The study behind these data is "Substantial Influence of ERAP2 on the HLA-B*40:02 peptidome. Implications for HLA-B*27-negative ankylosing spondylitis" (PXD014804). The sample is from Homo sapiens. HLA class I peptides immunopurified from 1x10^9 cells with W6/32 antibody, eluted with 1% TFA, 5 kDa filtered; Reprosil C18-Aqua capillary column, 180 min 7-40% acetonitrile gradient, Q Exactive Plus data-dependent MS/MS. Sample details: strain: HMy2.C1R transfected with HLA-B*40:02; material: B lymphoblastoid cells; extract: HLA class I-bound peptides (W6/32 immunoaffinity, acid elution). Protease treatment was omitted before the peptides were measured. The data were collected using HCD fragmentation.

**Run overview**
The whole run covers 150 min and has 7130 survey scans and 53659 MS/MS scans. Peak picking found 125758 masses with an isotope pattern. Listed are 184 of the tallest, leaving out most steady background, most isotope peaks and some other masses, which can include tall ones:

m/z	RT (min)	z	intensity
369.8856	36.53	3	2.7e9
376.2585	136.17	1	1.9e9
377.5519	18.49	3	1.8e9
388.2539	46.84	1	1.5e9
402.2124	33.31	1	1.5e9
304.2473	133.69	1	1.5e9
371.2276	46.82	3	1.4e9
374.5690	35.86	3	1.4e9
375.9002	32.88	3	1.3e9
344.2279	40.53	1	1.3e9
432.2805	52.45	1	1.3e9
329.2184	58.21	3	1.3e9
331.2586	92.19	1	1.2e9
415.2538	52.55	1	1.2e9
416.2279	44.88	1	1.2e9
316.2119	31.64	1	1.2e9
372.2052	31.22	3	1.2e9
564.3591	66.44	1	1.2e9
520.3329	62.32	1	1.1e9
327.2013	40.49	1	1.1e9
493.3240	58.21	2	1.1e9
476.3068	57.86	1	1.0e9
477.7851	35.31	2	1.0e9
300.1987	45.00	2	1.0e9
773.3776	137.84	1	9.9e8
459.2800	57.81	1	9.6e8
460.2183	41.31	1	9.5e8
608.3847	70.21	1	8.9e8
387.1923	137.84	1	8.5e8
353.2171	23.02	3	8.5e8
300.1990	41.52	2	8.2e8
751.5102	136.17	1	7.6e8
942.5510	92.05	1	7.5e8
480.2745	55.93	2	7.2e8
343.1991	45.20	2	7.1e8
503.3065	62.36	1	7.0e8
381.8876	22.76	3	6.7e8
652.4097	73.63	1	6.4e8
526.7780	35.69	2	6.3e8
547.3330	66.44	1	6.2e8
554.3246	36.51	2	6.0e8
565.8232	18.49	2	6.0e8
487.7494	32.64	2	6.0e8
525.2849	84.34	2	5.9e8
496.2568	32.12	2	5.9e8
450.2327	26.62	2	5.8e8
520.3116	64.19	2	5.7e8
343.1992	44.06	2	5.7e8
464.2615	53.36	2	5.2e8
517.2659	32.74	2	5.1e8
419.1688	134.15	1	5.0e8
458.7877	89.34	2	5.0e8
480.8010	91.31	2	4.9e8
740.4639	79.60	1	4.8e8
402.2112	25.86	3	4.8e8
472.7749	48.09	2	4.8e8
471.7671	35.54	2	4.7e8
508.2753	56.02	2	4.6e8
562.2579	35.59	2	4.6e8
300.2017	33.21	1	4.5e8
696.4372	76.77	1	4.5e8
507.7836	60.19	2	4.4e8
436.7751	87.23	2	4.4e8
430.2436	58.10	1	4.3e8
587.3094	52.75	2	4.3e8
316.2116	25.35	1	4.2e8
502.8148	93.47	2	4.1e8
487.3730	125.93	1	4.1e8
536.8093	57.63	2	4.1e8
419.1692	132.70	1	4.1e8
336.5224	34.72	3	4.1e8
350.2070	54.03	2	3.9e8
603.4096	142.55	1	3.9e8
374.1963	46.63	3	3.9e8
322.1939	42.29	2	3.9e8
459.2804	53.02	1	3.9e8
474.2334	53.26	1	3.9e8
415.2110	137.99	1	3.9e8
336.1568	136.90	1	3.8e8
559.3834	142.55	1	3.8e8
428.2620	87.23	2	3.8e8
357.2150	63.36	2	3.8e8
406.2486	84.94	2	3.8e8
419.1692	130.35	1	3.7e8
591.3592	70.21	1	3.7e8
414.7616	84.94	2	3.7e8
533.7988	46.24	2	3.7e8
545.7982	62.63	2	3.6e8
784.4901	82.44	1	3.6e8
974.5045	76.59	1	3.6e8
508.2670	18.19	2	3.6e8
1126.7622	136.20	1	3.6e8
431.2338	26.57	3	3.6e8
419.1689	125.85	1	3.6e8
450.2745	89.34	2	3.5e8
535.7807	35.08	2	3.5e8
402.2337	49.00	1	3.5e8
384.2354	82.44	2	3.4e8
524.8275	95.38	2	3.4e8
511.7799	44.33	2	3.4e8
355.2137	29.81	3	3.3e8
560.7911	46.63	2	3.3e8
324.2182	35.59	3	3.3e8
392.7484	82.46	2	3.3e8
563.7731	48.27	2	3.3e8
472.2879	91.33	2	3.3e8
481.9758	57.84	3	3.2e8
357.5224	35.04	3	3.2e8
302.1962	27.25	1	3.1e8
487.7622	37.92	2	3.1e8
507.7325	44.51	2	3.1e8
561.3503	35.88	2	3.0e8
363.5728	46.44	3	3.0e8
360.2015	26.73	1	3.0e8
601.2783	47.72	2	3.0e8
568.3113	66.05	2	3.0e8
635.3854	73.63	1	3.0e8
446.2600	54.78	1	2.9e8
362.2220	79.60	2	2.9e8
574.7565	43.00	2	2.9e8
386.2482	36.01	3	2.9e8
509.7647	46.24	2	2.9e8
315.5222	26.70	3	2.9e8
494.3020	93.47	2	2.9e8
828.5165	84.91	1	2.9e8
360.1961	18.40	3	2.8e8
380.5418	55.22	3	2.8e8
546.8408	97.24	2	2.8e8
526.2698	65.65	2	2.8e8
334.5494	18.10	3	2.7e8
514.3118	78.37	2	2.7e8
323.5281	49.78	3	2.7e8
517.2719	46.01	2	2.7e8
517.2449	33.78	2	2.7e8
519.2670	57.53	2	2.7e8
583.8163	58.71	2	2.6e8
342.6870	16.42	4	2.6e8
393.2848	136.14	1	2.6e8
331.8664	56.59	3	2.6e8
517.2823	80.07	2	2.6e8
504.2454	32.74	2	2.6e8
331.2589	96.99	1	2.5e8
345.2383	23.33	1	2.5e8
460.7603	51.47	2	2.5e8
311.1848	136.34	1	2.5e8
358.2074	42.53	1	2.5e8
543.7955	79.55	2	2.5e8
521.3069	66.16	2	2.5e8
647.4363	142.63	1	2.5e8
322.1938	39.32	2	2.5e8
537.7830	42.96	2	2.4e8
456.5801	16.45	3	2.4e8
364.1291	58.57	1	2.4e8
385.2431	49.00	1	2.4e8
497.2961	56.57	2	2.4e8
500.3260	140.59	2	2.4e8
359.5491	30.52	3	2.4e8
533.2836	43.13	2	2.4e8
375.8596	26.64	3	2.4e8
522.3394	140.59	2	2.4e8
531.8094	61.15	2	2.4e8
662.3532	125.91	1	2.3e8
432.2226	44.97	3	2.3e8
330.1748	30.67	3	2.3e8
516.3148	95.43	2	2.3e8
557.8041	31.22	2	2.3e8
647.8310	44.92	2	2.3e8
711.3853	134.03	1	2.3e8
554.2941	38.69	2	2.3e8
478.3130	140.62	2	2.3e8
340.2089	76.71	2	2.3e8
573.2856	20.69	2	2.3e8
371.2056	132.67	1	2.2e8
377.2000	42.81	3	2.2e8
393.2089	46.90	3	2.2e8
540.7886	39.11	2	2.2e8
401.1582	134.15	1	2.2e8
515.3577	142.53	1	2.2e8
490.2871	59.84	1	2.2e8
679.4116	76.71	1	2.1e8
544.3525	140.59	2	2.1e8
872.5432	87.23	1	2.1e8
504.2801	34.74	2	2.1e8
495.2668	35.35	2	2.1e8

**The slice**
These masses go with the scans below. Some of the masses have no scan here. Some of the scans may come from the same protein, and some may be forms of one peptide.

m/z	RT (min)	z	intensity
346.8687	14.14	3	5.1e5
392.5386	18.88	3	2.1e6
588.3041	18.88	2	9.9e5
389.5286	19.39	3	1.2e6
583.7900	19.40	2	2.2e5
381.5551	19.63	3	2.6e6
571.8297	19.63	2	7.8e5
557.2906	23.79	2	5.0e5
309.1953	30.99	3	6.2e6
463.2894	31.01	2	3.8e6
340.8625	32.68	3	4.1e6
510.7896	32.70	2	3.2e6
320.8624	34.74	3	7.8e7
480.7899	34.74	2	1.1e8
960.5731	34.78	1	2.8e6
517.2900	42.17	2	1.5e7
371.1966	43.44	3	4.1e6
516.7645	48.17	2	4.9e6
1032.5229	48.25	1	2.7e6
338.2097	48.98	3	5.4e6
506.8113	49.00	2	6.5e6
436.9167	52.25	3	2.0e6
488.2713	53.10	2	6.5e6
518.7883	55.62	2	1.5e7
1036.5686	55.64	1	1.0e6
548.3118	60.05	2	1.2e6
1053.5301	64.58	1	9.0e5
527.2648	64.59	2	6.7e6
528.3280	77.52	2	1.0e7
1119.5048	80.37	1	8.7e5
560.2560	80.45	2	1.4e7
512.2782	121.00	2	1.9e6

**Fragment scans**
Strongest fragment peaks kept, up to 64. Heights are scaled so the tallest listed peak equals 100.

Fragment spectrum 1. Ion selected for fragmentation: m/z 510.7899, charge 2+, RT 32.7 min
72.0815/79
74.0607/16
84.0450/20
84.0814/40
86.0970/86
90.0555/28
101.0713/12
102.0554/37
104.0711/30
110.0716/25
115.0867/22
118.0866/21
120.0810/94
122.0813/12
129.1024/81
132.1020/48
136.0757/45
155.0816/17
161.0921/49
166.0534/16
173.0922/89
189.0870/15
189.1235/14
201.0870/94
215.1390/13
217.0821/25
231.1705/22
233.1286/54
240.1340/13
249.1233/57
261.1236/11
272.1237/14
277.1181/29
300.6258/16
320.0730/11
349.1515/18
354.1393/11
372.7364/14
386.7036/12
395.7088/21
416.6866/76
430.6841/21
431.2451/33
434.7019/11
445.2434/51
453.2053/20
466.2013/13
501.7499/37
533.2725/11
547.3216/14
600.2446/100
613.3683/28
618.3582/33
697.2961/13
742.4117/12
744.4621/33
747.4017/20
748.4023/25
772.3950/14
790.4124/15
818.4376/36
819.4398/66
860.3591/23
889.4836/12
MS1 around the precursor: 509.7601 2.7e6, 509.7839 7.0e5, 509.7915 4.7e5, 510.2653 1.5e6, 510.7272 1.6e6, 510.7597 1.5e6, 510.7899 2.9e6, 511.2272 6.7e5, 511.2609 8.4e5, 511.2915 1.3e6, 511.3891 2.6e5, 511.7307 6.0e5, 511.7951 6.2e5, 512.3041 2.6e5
Peptide: FEKQKEVI
Estimated probability: 99%
Alternatives: none
Fragment matches: imm V = 72.0815; imm E-H2O = 84.0450; imm K-NH3 = 84.0814; imm L/I = 86.0970; imm Q = 101.0713; imm E = 102.0554; imm F = 120.0810; y1 = 132.1020; y2 = 231.1705; a2 = 249.1233; b2 = 277.1181; y6²⁺ = 372.7364; b6-H2O²⁺ = 386.7036; b6²⁺ = 395.7088; b7²⁺ = 445.2434; b4 = 533.2725; y6 = 744.4621; b6-H2O = 772.3950; b6 = 790.4124; b7 = 889.4836
Probable second peptide in the scan: AEAEASRLTA (2+, m/z 509.76): y1 = 90.0555; b2 = 201.0870; b3 = 272.1237; y5 = 547.3216; y6 = 618.3582; y7 = 747.4017; y8 = 818.4376

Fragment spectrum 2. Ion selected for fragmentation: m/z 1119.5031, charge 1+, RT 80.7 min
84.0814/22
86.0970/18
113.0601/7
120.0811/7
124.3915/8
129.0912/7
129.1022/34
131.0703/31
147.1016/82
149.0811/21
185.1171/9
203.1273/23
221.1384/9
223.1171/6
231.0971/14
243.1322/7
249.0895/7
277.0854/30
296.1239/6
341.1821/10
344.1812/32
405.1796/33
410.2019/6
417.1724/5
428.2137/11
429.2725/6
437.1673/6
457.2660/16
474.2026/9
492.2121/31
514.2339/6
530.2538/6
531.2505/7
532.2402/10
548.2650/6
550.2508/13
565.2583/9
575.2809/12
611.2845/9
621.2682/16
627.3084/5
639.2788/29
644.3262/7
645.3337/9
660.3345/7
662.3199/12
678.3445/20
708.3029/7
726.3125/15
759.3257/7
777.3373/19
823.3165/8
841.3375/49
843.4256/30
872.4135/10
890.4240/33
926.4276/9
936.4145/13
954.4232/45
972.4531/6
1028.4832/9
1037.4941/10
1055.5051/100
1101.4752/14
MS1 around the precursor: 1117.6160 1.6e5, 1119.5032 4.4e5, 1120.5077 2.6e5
Peptide: M(ox)EKSFSDLF
Estimated probability: 99%
Alternatives: none
Fragment matches: imm K-NH3 = 84.0814; imm L/I = 86.0970; imm F = 120.0811; a2 = 249.0895; b2 = 277.0854; b3-CH4SO = 341.1821; b3 = 405.1796; b4-CH4SO = 428.2137; int. SFSD = 437.1673; b4-H2O = 474.2026; b4 = 492.2121; b5-CH4SO = 575.2809; a5 = 611.2845; b5-H2O = 621.2682; b5 = 639.2788; b6-H2O = 708.3029; b6 = 726.3125; b7-CH4SO = 777.3373; b7 = 841.3375; y7 = 843.4256; b8-CH4SO = 890.4240; a8 = 926.4276; b8-H2O = 936.4145; b8 = 954.4232; precursor-CH4SO = 1055.5051

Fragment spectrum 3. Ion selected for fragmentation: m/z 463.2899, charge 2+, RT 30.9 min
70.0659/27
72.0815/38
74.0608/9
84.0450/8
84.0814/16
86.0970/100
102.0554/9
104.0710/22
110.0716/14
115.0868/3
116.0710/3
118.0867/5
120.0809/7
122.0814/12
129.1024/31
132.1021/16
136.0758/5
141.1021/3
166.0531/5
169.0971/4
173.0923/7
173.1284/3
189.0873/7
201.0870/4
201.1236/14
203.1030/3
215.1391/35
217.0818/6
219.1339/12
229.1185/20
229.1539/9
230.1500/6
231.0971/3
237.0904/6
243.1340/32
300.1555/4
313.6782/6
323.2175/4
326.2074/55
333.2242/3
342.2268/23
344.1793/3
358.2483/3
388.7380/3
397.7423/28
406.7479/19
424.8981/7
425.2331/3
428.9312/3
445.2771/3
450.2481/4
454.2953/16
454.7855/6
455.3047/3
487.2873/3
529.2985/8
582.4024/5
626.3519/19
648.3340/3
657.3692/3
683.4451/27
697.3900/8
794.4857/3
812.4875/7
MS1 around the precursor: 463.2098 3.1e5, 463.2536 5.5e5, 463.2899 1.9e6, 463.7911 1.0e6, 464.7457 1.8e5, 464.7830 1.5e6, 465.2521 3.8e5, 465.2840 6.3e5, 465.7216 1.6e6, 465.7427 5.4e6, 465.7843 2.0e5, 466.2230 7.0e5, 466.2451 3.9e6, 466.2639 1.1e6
Peptide: IETKKPPL
Estimated probability: 99%
Alternatives: none
Fragment matches: imm P = 70.0659; imm T = 74.0608; imm E-H2O = 84.0450; imm K-NH3 = 84.0814; imm L/I = 86.0970; imm E = 102.0554; y1 = 132.1021; int. ET-CO = 203.1030; a2 = 215.1391; y2 = 229.1539; int. TK = 230.1500; int. ET = 231.0971; b2 = 243.1340; y3 = 326.2074; y6-H2O²⁺ = 333.2242; y6²⁺ = 342.2268; b3 = 344.1793; b7-H2O²⁺ = 388.7380; b7²⁺ = 397.7423; y7²⁺ = 406.7479; int. ETKK = 487.2873; y5 = 582.4024; y6 = 683.4451; y7 = 812.4875

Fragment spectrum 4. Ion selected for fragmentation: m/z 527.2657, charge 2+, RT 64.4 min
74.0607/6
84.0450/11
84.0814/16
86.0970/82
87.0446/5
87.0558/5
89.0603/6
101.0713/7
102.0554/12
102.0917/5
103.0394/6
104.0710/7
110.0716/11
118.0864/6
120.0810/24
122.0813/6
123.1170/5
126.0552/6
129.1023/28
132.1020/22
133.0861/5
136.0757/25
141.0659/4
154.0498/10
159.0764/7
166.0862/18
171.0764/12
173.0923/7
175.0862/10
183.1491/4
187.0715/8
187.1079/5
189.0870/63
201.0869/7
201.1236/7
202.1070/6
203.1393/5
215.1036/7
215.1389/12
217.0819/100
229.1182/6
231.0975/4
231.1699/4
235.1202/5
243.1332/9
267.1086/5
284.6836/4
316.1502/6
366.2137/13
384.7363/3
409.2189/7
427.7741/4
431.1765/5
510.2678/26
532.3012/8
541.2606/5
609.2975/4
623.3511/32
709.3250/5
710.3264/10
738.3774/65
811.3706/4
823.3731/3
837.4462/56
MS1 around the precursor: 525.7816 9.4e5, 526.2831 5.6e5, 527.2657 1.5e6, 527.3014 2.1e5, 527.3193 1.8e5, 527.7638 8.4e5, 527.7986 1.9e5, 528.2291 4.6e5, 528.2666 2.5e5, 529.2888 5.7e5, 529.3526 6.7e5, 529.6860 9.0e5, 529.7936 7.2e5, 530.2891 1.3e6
Peptide: SEVDLTRSF
Estimated probability: 99%
Alternatives: none
Fragment matches: imm T = 74.0607; imm E-H2O = 84.0450; imm L/I = 86.0970; imm E = 102.0554; imm F = 120.0810; y1 = 166.0862; int. VD-CO = 187.1079; a2 = 189.0870; int. EV-CO = 201.1236; int. VD = 215.1036; int. LT = 215.1389; b2 = 217.0819; int. EV = 229.1182; b3 = 316.1502; y3 = 409.2189; b4 = 431.1765; y4 = 510.2678; y5 = 623.3511; y6 = 738.3774; y7 = 837.4462

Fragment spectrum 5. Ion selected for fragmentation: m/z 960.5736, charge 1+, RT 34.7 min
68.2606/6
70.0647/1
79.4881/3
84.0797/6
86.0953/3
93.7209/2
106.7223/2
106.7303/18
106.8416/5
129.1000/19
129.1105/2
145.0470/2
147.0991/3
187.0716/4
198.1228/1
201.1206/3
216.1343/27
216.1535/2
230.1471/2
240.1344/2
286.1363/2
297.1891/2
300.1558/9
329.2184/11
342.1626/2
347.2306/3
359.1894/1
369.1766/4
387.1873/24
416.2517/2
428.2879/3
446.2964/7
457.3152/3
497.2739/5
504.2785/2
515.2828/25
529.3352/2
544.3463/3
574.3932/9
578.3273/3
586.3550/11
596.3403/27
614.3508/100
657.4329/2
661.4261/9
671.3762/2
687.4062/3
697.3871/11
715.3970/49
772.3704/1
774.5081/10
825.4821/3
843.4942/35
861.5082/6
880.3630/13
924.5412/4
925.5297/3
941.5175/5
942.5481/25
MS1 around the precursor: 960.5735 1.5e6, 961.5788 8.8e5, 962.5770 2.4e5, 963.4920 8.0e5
Peptide: GELSKVTKV
Estimated probability: 99%
Alternatives: none
Fragment matches: imm K-NH3 = 84.0797; imm L/I = 86.0953; b2 = 187.0716; int. SK-H2O = 198.1228; int. SK = 216.1343; b3 = 300.1558; y3-H2O = 329.2184; y3 = 347.2306; b4-H2O = 369.1766; b4 = 387.1873; int. SKVT = 416.2517; y4-H2O = 428.2879; y4 = 446.2964; int. KVTK = 457.3152; b5-H2O = 497.2739; b5 = 515.2828; y5 = 574.3932; a6 = 586.3550; b6-H2O = 596.3403; b6 = 614.3508; y6 = 661.4261; a7 = 687.4062; b7-H2O = 697.3871; b7 = 715.3970; y7 = 774.5081; b8-H2O = 825.4821; b8 = 843.4942

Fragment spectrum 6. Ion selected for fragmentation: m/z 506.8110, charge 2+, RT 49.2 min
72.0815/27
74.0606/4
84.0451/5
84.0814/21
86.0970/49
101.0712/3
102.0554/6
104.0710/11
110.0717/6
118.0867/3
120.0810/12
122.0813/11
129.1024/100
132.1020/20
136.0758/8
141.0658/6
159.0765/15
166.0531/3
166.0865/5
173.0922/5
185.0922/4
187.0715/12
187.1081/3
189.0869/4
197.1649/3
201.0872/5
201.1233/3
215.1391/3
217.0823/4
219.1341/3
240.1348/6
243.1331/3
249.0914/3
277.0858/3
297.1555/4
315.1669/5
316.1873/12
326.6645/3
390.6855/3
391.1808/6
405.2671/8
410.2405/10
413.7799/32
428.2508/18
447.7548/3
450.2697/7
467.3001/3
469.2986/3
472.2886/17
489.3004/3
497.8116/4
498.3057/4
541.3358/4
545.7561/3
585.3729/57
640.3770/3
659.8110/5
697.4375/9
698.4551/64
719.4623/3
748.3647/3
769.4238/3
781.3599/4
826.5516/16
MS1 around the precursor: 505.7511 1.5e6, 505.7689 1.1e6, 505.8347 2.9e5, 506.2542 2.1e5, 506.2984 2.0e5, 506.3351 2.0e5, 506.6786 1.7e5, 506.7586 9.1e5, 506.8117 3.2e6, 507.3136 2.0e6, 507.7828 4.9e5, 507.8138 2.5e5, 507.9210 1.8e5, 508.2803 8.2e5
Peptide: GEKLLRPSL
Estimated probability: 99%
Alternatives: none
Fragment matches: imm E-H2O = 84.0451; imm K-NH3 = 84.0814; imm L/I = 86.0970; imm E = 102.0554; y1 = 132.1020; a2 = 159.0765; int. PS = 185.0922; b2 = 187.0715; y2-H2O = 201.1233; y2 = 219.1341; b3-H2O = 297.1555; b3 = 315.1669; y3 = 316.1873; y7-NH3²⁺ = 405.2671; b4-H2O = 410.2405; y7²⁺ = 413.7799; b4 = 428.2508; y8-H2O²⁺ = 469.2986; y4 = 472.2886; precursor-H2O²⁺ = 497.8116; b5 = 541.3358; y5 = 585.3729; b6 = 697.4375; y6 = 698.4551; y7 = 826.5516

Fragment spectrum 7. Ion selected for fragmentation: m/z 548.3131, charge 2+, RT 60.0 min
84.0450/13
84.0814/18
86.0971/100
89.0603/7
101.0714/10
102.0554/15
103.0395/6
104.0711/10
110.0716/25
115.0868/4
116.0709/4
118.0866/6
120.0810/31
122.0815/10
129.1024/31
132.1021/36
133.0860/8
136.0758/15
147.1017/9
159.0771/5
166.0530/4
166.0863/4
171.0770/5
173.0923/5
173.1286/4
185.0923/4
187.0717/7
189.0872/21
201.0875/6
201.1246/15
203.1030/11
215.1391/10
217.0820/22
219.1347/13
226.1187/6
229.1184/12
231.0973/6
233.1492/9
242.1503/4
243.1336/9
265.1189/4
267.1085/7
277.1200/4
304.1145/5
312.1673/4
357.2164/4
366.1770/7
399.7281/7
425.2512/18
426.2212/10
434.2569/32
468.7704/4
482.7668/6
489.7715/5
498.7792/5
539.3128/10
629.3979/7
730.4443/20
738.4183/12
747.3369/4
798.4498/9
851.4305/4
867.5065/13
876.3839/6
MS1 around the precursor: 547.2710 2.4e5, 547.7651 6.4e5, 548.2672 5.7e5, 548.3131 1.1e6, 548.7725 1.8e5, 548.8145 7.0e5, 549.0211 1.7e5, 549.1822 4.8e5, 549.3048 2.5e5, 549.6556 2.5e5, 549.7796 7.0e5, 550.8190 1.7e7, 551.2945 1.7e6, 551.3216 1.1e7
Peptide: VEHTIRDIL
Estimated probability: 99%
Alternatives: none
Fragment matches: imm E-H2O = 84.0450; imm L/I = 86.0971; imm E = 102.0554; imm H = 110.0716; y1 = 132.1021; a2 = 201.1246; int. TI = 215.1391; b2 = 229.1184; int. EH = 267.1085; y6-NH3²⁺ = 357.2164; b3 = 366.1770; y7-H2O²⁺ = 425.2512; b7²⁺ = 426.2212; y7²⁺ = 434.2569; b8²⁺ = 482.7668; y8-H2O²⁺ = 489.7715; y8²⁺ = 498.7792; precursor-H2O²⁺ = 539.3128; y5 = 629.3979; y6 = 730.4443; b7 = 851.4305; y7 = 867.5065

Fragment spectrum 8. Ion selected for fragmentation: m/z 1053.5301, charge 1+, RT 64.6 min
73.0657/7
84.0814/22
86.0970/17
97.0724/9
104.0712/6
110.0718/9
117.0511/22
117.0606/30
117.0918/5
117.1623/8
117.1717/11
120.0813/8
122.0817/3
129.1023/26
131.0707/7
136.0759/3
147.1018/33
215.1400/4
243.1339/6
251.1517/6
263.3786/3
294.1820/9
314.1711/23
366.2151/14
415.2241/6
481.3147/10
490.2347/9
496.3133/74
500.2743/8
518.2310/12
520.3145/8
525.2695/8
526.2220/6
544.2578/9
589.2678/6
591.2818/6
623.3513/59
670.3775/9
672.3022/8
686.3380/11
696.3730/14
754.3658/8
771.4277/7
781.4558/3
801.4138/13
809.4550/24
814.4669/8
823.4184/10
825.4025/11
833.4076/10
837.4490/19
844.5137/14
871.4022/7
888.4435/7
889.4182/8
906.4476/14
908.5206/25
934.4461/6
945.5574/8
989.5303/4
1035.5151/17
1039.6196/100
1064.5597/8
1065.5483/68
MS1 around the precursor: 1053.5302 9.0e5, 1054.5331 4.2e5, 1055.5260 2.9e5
Peptide: SEVDLTRSF
Estimated probability: 90%
Alternatives: none
Fragment matches: imm L/I = 86.0970; imm F = 120.0813; b5 = 544.2578; y5 = 623.3513; b7 = 801.4138; y7 = 837.4490; b8 = 888.4435; precursor-H2O = 1035.5151

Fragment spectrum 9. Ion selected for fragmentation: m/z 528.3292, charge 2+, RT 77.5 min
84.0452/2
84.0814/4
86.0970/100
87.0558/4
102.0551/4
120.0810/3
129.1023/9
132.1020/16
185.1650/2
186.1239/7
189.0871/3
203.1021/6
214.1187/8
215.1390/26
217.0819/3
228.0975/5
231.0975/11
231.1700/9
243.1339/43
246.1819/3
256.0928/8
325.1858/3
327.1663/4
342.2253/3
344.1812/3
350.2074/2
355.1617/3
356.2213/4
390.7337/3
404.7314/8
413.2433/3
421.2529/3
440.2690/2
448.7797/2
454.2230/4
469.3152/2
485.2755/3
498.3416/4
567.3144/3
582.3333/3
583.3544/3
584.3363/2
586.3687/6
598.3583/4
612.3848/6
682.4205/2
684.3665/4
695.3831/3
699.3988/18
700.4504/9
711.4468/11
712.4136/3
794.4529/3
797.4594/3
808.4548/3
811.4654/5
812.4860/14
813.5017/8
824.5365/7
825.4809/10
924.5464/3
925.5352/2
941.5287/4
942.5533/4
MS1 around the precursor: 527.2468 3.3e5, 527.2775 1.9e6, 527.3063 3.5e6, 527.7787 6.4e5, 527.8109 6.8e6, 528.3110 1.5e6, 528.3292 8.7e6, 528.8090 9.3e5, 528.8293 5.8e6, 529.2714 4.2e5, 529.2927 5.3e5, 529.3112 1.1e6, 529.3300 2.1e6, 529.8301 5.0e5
Peptide: IEKNLINVL
Estimated probability: 95%
Alternatives: none
Fragment matches: imm E-H2O = 84.0452; imm K-NH3 = 84.0814; imm L/I = 86.0970; imm N = 87.0558; imm E = 102.0551; y1 = 132.1020; int. NV-CO = 186.1239; int. NV = 214.1187; a2 = 215.1390; y2 = 231.1700; b2 = 243.1339; b6²⁺ = 356.2213; b7-NH3²⁺ = 404.7314; b7²⁺ = 413.2433; int. KNLI = 469.3152; b4 = 485.2755; b5 = 598.3583; b6 = 711.4468; b7-NH3 = 808.4548; b7 = 825.4809; b8 = 924.5464; y8-NH3 = 925.5352; y8 = 942.5533

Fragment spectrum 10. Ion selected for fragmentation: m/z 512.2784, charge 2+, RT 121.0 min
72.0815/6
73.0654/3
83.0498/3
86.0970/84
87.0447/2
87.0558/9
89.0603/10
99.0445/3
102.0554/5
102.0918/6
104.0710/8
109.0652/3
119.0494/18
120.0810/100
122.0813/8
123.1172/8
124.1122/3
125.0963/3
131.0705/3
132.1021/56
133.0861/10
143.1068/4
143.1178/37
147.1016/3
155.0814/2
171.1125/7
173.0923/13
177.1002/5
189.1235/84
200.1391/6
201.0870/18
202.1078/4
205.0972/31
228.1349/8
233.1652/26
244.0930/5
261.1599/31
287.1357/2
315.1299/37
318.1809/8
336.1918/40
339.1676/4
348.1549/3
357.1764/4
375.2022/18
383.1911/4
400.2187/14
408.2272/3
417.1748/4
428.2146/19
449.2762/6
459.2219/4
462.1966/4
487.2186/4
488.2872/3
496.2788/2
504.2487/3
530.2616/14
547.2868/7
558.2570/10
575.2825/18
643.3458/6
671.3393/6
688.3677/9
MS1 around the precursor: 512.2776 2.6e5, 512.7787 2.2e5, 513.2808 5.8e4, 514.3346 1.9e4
Peptide: AENLFIFGL
Estimated probability: 99%
Alternatives: none
Fragment matches: imm L/I = 86.0970; imm N = 87.0558; imm E = 102.0554; imm F = 120.0810; y1 = 132.1021; y2-H2O = 171.1125; a2 = 173.0923; y2 = 189.1235; int. NL-CO = 200.1391; b2 = 201.0870; int. FG = 205.0972; int. NL = 228.1349; int. LF-CO = 233.1652; int. EN = 244.0930; int. LF = 261.1599; a3 = 287.1357; b3 = 315.1299; y3-H2O = 318.1809; y3 = 336.1918; int. ENL-H2O = 339.1676; int. ENL = 357.1764; int. NLF = 375.2022; a4 = 400.2187; int. FIF = 408.2272; b4 = 428.2146; y4 = 449.2762; int. NLFI = 488.2872; int. ENLF = 504.2487; a5 = 547.2868; b5-NH3 = 558.2570; b5 = 575.2825; b6-NH3 = 671.3393; b6 = 688.3677

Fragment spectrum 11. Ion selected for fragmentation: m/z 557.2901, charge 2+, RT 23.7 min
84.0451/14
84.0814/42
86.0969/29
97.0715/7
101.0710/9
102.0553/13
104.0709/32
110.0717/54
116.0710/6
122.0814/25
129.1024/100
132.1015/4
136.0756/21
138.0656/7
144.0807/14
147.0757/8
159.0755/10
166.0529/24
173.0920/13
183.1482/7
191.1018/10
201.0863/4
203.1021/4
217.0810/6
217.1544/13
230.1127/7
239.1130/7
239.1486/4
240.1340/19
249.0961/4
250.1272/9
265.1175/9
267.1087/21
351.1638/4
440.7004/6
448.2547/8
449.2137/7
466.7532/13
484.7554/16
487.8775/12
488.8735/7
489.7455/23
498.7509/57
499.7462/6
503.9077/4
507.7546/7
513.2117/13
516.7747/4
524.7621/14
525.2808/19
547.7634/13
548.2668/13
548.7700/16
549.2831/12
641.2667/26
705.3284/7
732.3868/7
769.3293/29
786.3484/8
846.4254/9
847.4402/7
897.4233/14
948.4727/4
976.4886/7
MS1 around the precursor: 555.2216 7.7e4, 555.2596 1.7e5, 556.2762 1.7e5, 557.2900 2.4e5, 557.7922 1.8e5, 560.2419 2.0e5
Peptide: HEM(ox)VQQKVV
Estimated probability: 99%
Alternatives: none
Fragment matches: imm E-H2O = 84.0451; imm K-NH3 = 84.0814; imm Q = 101.0710; imm E = 102.0553; imm H = 110.0717; y2 = 217.1544; a2 = 239.1130; b2-H2O = 249.0961; b2 = 267.1087; b7-NH3²⁺ = 440.7004; b7²⁺ = 449.2137; b8-H2O²⁺ = 489.7455; b8²⁺ = 498.7509; b4 = 513.2117; precursor-NH3²⁺ = 548.7700; b5 = 641.2667; b6-CH4SO = 705.3284; b6 = 769.3293; b7 = 897.4233

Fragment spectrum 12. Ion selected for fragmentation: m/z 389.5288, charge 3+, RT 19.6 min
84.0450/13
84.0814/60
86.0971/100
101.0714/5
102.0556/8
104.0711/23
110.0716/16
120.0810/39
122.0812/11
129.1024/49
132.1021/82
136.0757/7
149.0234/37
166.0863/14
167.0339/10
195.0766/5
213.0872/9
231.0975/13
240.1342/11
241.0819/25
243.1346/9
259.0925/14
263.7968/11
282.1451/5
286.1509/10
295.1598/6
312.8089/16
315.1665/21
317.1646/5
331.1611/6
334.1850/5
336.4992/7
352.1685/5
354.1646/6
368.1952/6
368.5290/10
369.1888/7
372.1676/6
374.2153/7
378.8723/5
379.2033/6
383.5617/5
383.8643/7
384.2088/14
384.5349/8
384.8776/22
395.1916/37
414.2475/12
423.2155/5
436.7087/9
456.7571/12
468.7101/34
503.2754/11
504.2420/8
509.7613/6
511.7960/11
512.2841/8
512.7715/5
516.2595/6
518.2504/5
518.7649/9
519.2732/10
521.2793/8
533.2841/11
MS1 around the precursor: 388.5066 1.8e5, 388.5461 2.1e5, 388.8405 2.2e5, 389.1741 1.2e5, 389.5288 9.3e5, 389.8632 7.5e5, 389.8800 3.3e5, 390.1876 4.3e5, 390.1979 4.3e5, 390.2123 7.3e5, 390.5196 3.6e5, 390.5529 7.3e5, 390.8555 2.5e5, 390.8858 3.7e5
Peptide: HERTHQM(ox)VL
Estimated probability: 99%
Alternatives: none
Fragment matches: imm E-H2O = 84.0450; imm L/I = 86.0971; imm Q = 101.0714; imm E = 102.0556; imm H = 110.0716; y1 = 132.1021; b5²⁺ = 331.1611; precursor-CH4SO³⁺ = 368.1952; b6²⁺ = 395.1916; b3 = 423.2155; b7²⁺ = 468.7101; b8²⁺ = 518.2504

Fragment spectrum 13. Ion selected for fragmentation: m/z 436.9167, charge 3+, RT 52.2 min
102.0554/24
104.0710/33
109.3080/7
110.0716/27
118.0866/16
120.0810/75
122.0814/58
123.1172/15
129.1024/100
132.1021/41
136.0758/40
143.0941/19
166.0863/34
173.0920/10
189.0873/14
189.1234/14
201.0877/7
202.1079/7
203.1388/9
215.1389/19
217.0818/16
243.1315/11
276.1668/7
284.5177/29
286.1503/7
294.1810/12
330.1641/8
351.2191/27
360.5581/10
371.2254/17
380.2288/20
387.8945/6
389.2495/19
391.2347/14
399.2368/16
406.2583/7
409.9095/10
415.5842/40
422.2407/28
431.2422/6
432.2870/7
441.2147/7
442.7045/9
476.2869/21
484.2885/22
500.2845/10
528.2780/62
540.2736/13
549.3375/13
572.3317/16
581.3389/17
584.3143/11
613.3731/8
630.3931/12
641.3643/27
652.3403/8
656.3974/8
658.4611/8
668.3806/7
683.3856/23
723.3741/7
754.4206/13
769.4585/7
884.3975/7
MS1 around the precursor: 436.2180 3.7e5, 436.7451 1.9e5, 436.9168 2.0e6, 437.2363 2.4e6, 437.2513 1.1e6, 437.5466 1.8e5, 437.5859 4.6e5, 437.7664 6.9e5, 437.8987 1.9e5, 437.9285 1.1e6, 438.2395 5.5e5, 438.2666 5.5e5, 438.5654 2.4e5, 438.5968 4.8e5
Peptide: REIELKVM(ox)KF
Estimated probability: 99%
Alternatives: none
Fragment matches: imm E = 102.0554; imm F = 120.0810; y1 = 166.0863; b2 = 286.1503; y2 = 294.1810; y6²⁺ = 391.2347; b3 = 399.2368; precursor-CH4SO³⁺ = 415.5842; precursor-NH3³⁺ = 431.2422; y3 = 441.2147; y4-CH4SO = 476.2869; a4 = 500.2845; b4 = 528.2780; b9²⁺ = 572.3317; b5 = 641.3643; y5 = 668.3806; b6 = 769.4585

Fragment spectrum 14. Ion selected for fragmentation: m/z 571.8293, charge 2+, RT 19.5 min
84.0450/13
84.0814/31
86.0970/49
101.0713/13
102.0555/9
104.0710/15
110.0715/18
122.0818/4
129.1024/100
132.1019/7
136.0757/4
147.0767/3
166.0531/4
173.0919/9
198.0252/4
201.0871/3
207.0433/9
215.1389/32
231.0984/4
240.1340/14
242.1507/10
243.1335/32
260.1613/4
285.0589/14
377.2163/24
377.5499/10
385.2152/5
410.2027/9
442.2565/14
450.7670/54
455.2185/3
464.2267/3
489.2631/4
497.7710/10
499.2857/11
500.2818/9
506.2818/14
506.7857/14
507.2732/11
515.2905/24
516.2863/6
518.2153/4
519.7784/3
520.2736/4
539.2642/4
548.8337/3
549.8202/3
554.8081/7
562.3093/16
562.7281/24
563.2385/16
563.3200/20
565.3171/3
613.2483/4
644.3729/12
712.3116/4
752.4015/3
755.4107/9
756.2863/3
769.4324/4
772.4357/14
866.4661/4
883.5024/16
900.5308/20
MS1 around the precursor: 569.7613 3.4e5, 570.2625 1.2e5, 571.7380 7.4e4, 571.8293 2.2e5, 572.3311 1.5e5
Peptide: LEKQKQQQL
Estimated probability: 99%
Alternatives: none
Fragment matches: imm E-H2O = 84.0450; imm K-NH3 = 84.0814; imm L/I = 86.0970; imm Q = 101.0713; imm E = 102.0555; y1 = 132.1019; a2 = 215.1389; y2-H2O = 242.1507; b2 = 243.1335; y2 = 260.1613; b7²⁺ = 442.2565; y7²⁺ = 450.7670; b8-NH3²⁺ = 497.7710; b4 = 499.2857; b8²⁺ = 506.2818; b8²⁺+i = 506.7857; y8²⁺ = 515.2905; y4 = 516.2863; precursor-NH3²⁺ = 563.3200; y5 = 644.3729; y6-NH3 = 755.4107; y6 = 772.4357; b7-NH3 = 866.4661; b7 = 883.5024; y7 = 900.5308

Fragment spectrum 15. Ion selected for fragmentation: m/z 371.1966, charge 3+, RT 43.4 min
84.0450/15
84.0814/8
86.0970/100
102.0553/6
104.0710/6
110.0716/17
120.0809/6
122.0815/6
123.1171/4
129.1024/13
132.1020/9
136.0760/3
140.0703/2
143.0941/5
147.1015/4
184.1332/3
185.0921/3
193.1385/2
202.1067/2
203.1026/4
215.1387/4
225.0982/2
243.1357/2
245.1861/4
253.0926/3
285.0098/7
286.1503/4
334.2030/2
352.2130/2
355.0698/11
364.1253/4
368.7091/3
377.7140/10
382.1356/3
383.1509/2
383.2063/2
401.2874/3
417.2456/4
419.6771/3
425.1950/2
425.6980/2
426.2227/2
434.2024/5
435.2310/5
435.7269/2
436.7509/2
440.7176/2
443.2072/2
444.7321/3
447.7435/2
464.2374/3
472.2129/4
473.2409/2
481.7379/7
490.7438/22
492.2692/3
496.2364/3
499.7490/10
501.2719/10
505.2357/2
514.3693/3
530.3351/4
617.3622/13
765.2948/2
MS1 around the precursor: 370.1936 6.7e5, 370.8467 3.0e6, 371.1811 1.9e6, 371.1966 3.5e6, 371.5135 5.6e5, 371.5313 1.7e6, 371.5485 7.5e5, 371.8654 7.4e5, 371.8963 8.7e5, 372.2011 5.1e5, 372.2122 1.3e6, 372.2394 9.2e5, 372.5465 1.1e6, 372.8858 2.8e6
Peptide: IEDHSIREL
Estimated probability: 99%
Alternatives: none
Fragment matches: imm E-H2O = 84.0450; imm L/I = 86.0970; imm E = 102.0553; imm H = 110.0716; y1 = 132.1020; a2 = 215.1387; int. HS = 225.0982; b2 = 243.1357; int. DH = 253.0926; int. RE = 286.1503; int. EDH-H2O = 364.1253; y6-H2O²⁺ = 368.7091; y6²⁺ = 377.7140; int. EDH = 382.1356; y3 = 417.2456; b7²⁺ = 426.2227; y7²⁺ = 435.2310; b8-H2O²⁺ = 481.7379; b8²⁺ = 490.7438; y8²⁺ = 499.7490; y4 = 530.3351; y5 = 617.3622

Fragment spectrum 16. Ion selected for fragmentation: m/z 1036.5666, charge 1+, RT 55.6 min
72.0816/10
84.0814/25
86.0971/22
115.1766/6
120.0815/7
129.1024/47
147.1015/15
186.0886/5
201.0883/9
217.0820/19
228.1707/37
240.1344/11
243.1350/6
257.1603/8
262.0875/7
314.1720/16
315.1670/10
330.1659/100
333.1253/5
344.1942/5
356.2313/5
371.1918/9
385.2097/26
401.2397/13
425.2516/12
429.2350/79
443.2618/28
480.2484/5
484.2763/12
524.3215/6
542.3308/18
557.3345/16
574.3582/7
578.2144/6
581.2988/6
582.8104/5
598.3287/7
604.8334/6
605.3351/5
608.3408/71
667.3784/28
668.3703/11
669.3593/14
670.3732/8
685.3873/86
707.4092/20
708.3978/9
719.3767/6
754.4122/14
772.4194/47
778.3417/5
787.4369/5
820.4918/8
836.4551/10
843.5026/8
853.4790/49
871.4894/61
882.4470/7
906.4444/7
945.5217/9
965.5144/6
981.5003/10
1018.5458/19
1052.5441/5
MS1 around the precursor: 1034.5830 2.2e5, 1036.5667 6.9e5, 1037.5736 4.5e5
Peptide: SEIVKQSVF
Estimated probability: 99%
Alternatives: none
Fragment matches: imm V = 72.0816; imm K-NH3 = 84.0814; imm L/I = 86.0971; imm F = 120.0815; b2 = 217.0820; int. VK = 228.1707; int. EI = 243.1350; int. KQ = 257.1603; int. QSV = 315.1670; b3 = 330.1659; int. KQS = 344.1942; int. VKQ = 356.2313; a4 = 401.2397; b4 = 429.2350; int. VKQS = 443.2618; y4 = 480.2484; b5 = 557.3345; y5 = 608.3408; b6-H2O = 667.3784; b6 = 685.3873; y6 = 707.4092; b7-H2O = 754.4122; b7 = 772.4194; y7 = 820.4918; b8-H2O = 853.4790; b8 = 871.4894

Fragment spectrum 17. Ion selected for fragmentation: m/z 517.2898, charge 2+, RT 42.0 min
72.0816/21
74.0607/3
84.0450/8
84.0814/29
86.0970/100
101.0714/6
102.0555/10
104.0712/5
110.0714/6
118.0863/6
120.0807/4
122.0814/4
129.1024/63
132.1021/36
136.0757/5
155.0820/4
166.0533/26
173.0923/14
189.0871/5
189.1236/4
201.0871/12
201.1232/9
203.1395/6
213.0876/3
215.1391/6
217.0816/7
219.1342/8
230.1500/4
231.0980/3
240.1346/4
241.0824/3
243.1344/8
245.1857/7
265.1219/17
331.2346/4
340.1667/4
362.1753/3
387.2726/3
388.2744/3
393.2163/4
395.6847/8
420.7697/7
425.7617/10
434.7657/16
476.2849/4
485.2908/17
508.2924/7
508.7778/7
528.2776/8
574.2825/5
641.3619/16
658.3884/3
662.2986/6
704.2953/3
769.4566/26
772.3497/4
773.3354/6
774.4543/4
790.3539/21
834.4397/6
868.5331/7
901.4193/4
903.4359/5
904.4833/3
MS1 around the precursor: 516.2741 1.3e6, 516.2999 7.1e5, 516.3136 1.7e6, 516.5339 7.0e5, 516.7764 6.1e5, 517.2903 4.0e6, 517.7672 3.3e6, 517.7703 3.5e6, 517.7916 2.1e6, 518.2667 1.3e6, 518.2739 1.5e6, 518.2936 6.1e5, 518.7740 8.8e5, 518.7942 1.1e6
Against scan 13, this peptide measures about 275.16 Da lighter. Recurring here: scan 13's b4, b5 and b6. Moved by the same mass: scan 13's y3 to 166.0533 (y1 here), y5 to 393.2163 (y3 here).
Peptide: REIELKVM(ox)
Estimated probability: 60%
Alternatives: LREEIKVM(ox) (35%)
More than one peptide fits the precursor and some of the fragments.
Fragment matches (top candidate): imm V = 72.0816; imm E-H2O = 84.0450; imm K-NH3 = 84.0814; imm L/I = 86.0970; imm E = 102.0555; y1 = 166.0533; y2-CH4SO = 201.1232; y2 = 265.1219; y3 = 393.2163; b7-H2O²⁺ = 425.7617; b7²⁺ = 434.7657; precursor-CH4SO²⁺ = 485.2908; precursor-NH3²⁺ = 508.7778; b4 = 528.2776; b5 = 641.3619; b6 = 769.4566; b7 = 868.5331

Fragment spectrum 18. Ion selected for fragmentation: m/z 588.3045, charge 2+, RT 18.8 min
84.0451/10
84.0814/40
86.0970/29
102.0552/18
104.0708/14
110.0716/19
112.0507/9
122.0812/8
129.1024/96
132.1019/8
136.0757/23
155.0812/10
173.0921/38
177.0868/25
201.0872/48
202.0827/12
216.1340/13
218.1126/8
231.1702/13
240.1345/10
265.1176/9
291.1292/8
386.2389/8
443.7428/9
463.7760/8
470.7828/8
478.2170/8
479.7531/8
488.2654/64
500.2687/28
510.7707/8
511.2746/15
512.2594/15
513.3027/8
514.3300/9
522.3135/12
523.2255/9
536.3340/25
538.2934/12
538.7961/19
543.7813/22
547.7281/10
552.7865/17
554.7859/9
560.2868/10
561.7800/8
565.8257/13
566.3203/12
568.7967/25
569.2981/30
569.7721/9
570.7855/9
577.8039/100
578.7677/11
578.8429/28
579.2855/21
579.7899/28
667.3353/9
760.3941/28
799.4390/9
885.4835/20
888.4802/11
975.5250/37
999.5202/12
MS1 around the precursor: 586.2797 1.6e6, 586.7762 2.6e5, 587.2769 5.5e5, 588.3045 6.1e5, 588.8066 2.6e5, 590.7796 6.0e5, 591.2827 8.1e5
Peptide: AESKERALNSA
Estimated probability: 99%
Alternatives: none
Fragment matches: imm E-H2O = 84.0451; imm K-NH3 = 84.0814; imm L/I = 86.0970; imm E = 102.0552; a2 = 173.0921; y2 = 177.0868; b2 = 201.0872; y3 = 291.1292; y9-NH3²⁺ = 479.7531; y9²⁺ = 488.2654; b9²⁺ = 500.2687; b10²⁺ = 543.7813; y10²⁺ = 552.7865; precursor-NH3²⁺ = 579.7899; y7 = 760.3941; b8 = 885.4835; y8 = 888.4802; y9 = 975.5250; b9 = 999.5202

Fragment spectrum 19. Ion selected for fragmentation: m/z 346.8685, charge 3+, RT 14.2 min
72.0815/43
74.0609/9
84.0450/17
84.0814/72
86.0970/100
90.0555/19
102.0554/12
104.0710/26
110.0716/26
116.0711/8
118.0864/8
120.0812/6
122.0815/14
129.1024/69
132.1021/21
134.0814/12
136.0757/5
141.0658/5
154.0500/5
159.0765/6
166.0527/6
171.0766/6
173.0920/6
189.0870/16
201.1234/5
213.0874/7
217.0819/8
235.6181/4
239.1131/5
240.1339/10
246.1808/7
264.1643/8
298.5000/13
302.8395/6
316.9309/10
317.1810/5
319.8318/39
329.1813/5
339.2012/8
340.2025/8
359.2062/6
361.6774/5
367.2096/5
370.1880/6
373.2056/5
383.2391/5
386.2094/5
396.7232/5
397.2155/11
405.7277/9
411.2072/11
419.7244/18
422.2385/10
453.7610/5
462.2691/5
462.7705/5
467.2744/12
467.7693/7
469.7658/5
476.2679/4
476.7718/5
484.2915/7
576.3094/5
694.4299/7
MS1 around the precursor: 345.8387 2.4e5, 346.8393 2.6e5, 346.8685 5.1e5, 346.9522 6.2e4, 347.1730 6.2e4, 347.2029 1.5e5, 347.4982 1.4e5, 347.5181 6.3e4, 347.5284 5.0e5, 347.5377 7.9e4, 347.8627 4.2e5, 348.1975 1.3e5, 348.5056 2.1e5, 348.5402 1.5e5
Peptide: SEKPITHKV
Estimated probability: 98%
Alternatives: none
Fragment matches: imm V = 72.0815; imm T = 74.0609; imm E-H2O = 84.0450; imm K-NH3 = 84.0814; imm L/I = 86.0970; imm E = 102.0554; imm H = 110.0716; y1 = 118.0864; b3²⁺ = 173.0920; a2 = 189.0870; b2 = 217.0819; y2 = 246.1808; a3 = 317.1810; y6-NH3²⁺ = 339.2012; int. THK = 367.2096; y3 = 383.2391; b7²⁺ = 397.2155; y8-H2O²⁺ = 467.2744; y8-NH3²⁺ = 467.7693; y4 = 484.2915; y6 = 694.4299

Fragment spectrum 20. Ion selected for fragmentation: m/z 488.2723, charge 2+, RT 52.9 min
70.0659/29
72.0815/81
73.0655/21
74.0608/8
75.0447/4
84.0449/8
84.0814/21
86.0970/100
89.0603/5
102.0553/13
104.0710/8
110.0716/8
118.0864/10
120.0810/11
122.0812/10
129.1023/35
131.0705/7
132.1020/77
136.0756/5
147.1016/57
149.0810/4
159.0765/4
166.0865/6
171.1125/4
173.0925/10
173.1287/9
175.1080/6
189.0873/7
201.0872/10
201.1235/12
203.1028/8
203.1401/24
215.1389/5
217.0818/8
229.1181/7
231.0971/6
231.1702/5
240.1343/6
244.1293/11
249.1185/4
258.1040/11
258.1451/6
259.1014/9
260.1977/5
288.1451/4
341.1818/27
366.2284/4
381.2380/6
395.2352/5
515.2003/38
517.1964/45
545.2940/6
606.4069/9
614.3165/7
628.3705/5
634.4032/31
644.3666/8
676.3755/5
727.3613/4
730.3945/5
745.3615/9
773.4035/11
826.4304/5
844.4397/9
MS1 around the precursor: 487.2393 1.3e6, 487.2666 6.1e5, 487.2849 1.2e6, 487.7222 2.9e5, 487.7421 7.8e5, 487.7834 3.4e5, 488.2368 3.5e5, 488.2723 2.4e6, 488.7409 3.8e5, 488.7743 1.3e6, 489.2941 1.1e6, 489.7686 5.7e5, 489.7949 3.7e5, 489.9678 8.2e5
Peptide: KDLSTVEAL
Estimated probability: 65%
Alternatives: SEKTVVEAL (15%)
More than one peptide fits the precursor and some of the fragments.
Fragment matches (top candidate): imm V = 72.0815; imm T = 74.0608; imm E-H2O = 84.0449; imm K-NH3 = 84.0814; imm L/I = 86.0970; imm E = 102.0553; y1 = 132.1020; y2 = 203.1401; b2 = 244.1293; b5 = 545.2940; b6 = 644.3666; b7 = 773.4035; b8-H2O = 826.4304; b8 = 844.4397

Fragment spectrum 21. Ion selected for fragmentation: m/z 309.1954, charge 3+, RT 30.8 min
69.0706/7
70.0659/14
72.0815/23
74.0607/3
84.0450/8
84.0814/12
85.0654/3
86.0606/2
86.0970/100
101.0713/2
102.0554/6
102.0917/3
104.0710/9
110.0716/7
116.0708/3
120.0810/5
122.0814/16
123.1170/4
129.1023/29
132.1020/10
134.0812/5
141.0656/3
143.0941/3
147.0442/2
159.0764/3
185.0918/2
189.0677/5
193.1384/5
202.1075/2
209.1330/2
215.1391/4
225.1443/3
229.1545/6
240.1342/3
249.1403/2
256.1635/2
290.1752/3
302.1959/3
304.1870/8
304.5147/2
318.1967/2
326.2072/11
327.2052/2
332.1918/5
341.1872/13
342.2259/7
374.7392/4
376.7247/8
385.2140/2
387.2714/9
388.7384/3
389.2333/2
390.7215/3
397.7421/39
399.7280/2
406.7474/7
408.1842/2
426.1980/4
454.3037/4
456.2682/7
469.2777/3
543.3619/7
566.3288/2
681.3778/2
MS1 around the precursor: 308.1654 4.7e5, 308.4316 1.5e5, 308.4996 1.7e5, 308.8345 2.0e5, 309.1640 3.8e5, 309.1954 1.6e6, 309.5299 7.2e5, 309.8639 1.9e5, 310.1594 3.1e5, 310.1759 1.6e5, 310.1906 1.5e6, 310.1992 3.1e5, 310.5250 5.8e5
The same neutral mass as scan 3, in a different charge state and at about the same time. Shared peaks include scan 3's b7²⁺, y1, y2, y3, y6²⁺ and y7²⁺.
Peptide: IETKKPPL
Estimated probability: 99%
Alternatives: none
Fragment matches: imm P = 70.0659; imm T = 74.0607; imm E-H2O = 84.0450; imm K-NH3 = 84.0814; imm L/I = 86.0970; imm E = 102.0554; y1 = 132.1020; a2 = 215.1391; y2 = 229.1545; y3 = 326.2072; y6²⁺ = 342.2259; b7-H2O²⁺ = 388.7384; b7-NH3²⁺ = 389.2333; b7²⁺ = 397.7421; y7²⁺ = 406.7474; y4 = 454.3037

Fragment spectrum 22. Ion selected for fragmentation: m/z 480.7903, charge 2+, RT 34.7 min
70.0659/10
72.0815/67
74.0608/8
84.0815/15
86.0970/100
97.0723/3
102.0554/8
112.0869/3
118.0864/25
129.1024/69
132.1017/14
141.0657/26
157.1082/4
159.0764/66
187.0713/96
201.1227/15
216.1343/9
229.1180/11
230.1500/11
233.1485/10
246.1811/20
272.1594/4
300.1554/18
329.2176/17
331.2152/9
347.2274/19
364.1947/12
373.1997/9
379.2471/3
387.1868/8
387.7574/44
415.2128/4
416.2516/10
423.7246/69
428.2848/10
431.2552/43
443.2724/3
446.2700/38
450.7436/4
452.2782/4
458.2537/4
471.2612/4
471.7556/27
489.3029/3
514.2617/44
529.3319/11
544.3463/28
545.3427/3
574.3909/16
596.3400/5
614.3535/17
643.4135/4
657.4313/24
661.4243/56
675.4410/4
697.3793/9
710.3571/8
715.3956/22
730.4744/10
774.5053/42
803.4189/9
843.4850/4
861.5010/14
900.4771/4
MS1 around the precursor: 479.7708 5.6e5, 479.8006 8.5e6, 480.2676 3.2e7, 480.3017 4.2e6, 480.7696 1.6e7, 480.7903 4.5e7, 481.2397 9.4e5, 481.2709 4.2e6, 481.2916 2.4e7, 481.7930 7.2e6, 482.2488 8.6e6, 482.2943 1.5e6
Same neutral mass as scan 5, at another charge and at about the same time. Shared peaks include that scan's b4, b6, b7, b8, y3, y5, y6 and y7.
Peptide: GELSKVTKV
Estimated probability: 99%
Alternatives: none
Fragment matches: imm V = 72.0815; imm T = 74.0608; imm K-NH3 = 84.0815; imm L/I = 86.0970; imm E = 102.0554; y1 = 118.0864; a2 = 159.0764; b2 = 187.0713; int. LS = 201.1227; int. SK = 216.1343; int. TK = 230.1500; y2 = 246.1811; a3 = 272.1594; b3 = 300.1554; y3-H2O = 329.2176; y6²⁺ = 331.2152; y3 = 347.2274; y7-NH3²⁺ = 379.2471; b4 = 387.1868; y7²⁺ = 387.7574; int. SKVT = 416.2516; y4-H2O = 428.2848; y8-H2O²⁺ = 443.2724; y8²⁺ = 452.2782; y5 = 574.3909; b6-H2O = 596.3400; b6 = 614.3535; y6-H2O = 643.4135; y6 = 661.4243; b7-H2O = 697.3793; b7 = 715.3956; y7 = 774.5053; b8 = 843.4850

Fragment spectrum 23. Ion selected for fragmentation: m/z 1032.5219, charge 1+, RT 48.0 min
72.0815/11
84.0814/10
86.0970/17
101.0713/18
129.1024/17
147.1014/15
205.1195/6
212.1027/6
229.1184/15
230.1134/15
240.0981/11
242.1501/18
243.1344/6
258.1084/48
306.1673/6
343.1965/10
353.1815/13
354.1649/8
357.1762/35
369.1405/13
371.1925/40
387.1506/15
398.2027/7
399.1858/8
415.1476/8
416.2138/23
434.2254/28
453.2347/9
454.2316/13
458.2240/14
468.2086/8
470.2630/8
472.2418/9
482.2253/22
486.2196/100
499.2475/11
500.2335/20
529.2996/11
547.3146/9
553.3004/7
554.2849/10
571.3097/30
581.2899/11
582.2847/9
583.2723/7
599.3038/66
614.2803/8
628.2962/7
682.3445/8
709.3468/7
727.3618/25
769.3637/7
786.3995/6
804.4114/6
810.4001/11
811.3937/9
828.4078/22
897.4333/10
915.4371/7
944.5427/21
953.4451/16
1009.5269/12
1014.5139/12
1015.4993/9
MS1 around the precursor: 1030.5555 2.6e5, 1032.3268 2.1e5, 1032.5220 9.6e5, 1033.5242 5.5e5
Peptide: VEQEIQTSV
Estimated probability: 99%
Alternatives: none
Fragment matches: imm V = 72.0815; imm L/I = 86.0970; imm Q = 101.0713; y2 = 205.1195; int. QT-H2O = 212.1027; b2 = 229.1184; int. QT = 230.1134; int. EQ-H2O = 240.0981; int. IQ = 242.1501; int. EI = 243.1344; int. EQ = 258.1084; y3 = 306.1673; int. IQT = 343.1965; int. QEI-H2O = 353.1815; b3 = 357.1762; int. EQE-H2O = 369.1405; int. QEI = 371.1925; int. EQE = 387.1506; y4-H2O = 416.2138; y4 = 434.2254; a4 = 458.2240; b4-H2O = 468.2086; int. EIQT = 472.2418; b4 = 486.2196; int. QEIQ = 499.2475; int. EQEI = 500.2335; y5-H2O = 529.2996; y5 = 547.3146; a5 = 571.3097; b5-H2O = 581.2899; b5-NH3 = 582.2847; b5 = 599.3038; b6-H2O = 709.3468; b6 = 727.3618; y7-H2O = 786.3995; y7 = 804.4114; b7-H2O = 810.4001; b7-NH3 = 811.3937; b7 = 828.4078; b8-H2O = 897.4333; b8 = 915.4371; precursor-H2O = 1014.5139; precursor-NH3 = 1015.4993

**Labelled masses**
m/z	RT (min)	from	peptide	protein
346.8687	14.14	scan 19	SEKPITHKV	SLC12A2
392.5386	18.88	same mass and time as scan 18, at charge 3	AESKERALNSA	TACC3
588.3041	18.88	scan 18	AESKERALNSA	TACC3
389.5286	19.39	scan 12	HERTHQM(ox)VL	NUP107
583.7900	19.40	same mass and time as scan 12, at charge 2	HERTHQM(ox)VL	NUP107
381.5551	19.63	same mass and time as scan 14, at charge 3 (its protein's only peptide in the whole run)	LEKQKQQQL	HDAC5 (rests on one peptide)
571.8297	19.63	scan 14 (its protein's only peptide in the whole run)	LEKQKQQQL	HDAC5 (rests on one peptide)
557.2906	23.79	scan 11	HEM(ox)VQQKVV	PIK3R4
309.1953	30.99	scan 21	IETKKPPL	U2SURP
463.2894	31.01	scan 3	IETKKPPL	U2SURP
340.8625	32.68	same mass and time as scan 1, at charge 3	FEKQKEVI	TACC3
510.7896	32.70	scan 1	FEKQKEVI	TACC3
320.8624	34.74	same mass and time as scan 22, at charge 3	GELSKVTKV	NDUFA8
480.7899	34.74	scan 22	GELSKVTKV	NDUFA8
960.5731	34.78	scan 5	GELSKVTKV	NDUFA8
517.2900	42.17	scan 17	REIELKVM(ox) (uncertain)	U2SURP, if the peptide is right
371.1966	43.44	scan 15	IEDHSIREL	PIK3R4
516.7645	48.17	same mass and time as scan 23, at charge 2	VEQEIQTSV	NUP107
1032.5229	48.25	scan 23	VEQEIQTSV	NUP107
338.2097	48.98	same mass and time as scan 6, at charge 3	GEKLLRPSL	SLC12A2
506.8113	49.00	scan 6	GEKLLRPSL	SLC12A2
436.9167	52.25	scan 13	REIELKVM(ox)KF	U2SURP
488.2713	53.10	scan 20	KDLSTVEAL (uncertain)	-
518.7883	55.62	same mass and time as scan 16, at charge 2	SEIVKQSVF	PYGB
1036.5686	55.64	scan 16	SEIVKQSVF	PYGB
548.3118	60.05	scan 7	VEHTIRDIL	GMPR2
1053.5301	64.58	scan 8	SEVDLTRSF	GMPR2
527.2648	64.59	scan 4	SEVDLTRSF	GMPR2
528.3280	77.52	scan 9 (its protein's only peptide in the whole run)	IEKNLINVL	TRAPPC11 (rests on one peptide)
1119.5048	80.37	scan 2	M(ox)EKSFSDLF	TACC3
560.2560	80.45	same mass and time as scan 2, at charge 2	M(ox)EKSFSDLF	TACC3
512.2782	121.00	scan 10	AENLFIFGL	PYGB

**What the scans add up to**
- Scans 1, 2 and 18: 3 peptides of Transforming acidic coiled-coil-containing protein 3 (TACC3, Q9Y6A5). These scans cover residues 484-494, 718-726 and 729-736 of its 838 residues.
- Scans 3, 13 and 21: 2 peptides of U2 snRNP-associated SURP motif-containing protein (U2SURP, O15042). These scans cover residues 185-192 and 845-854 of its 1029 residues. Scan 17 may belong here too.
- Scans 4, 7 and 8: 2 peptides of GMP reductase 2 (GMPR2, Q9P2T1). These scans cover residues 28-36 and 301-309 of its 348 residues.
- Scans 6 and 19: 2 peptides of Solute carrier family 12 member 2 (SLC12A2, P55011). These scans cover residues 235-243 and 969-977 of its 1212 residues.
- Scans 10 and 16: 2 peptides of Glycogen phosphorylase, brain form (PYGB, P11216). These scans cover residues 461-469 and 706-714 of its 843 residues.
- Scans 11 and 15: 2 peptides of Phosphoinositide 3-kinase regulatory subunit 4 (PIK3R4, Q99570). These scans cover residues 281-289 and 534-542 of its 1358 residues.
- Scans 12 and 23: 2 peptides of Nuclear pore complex protein Nup107 (NUP107, P57740). These scans cover residues 461-469 and 840-848 of its 925 residues.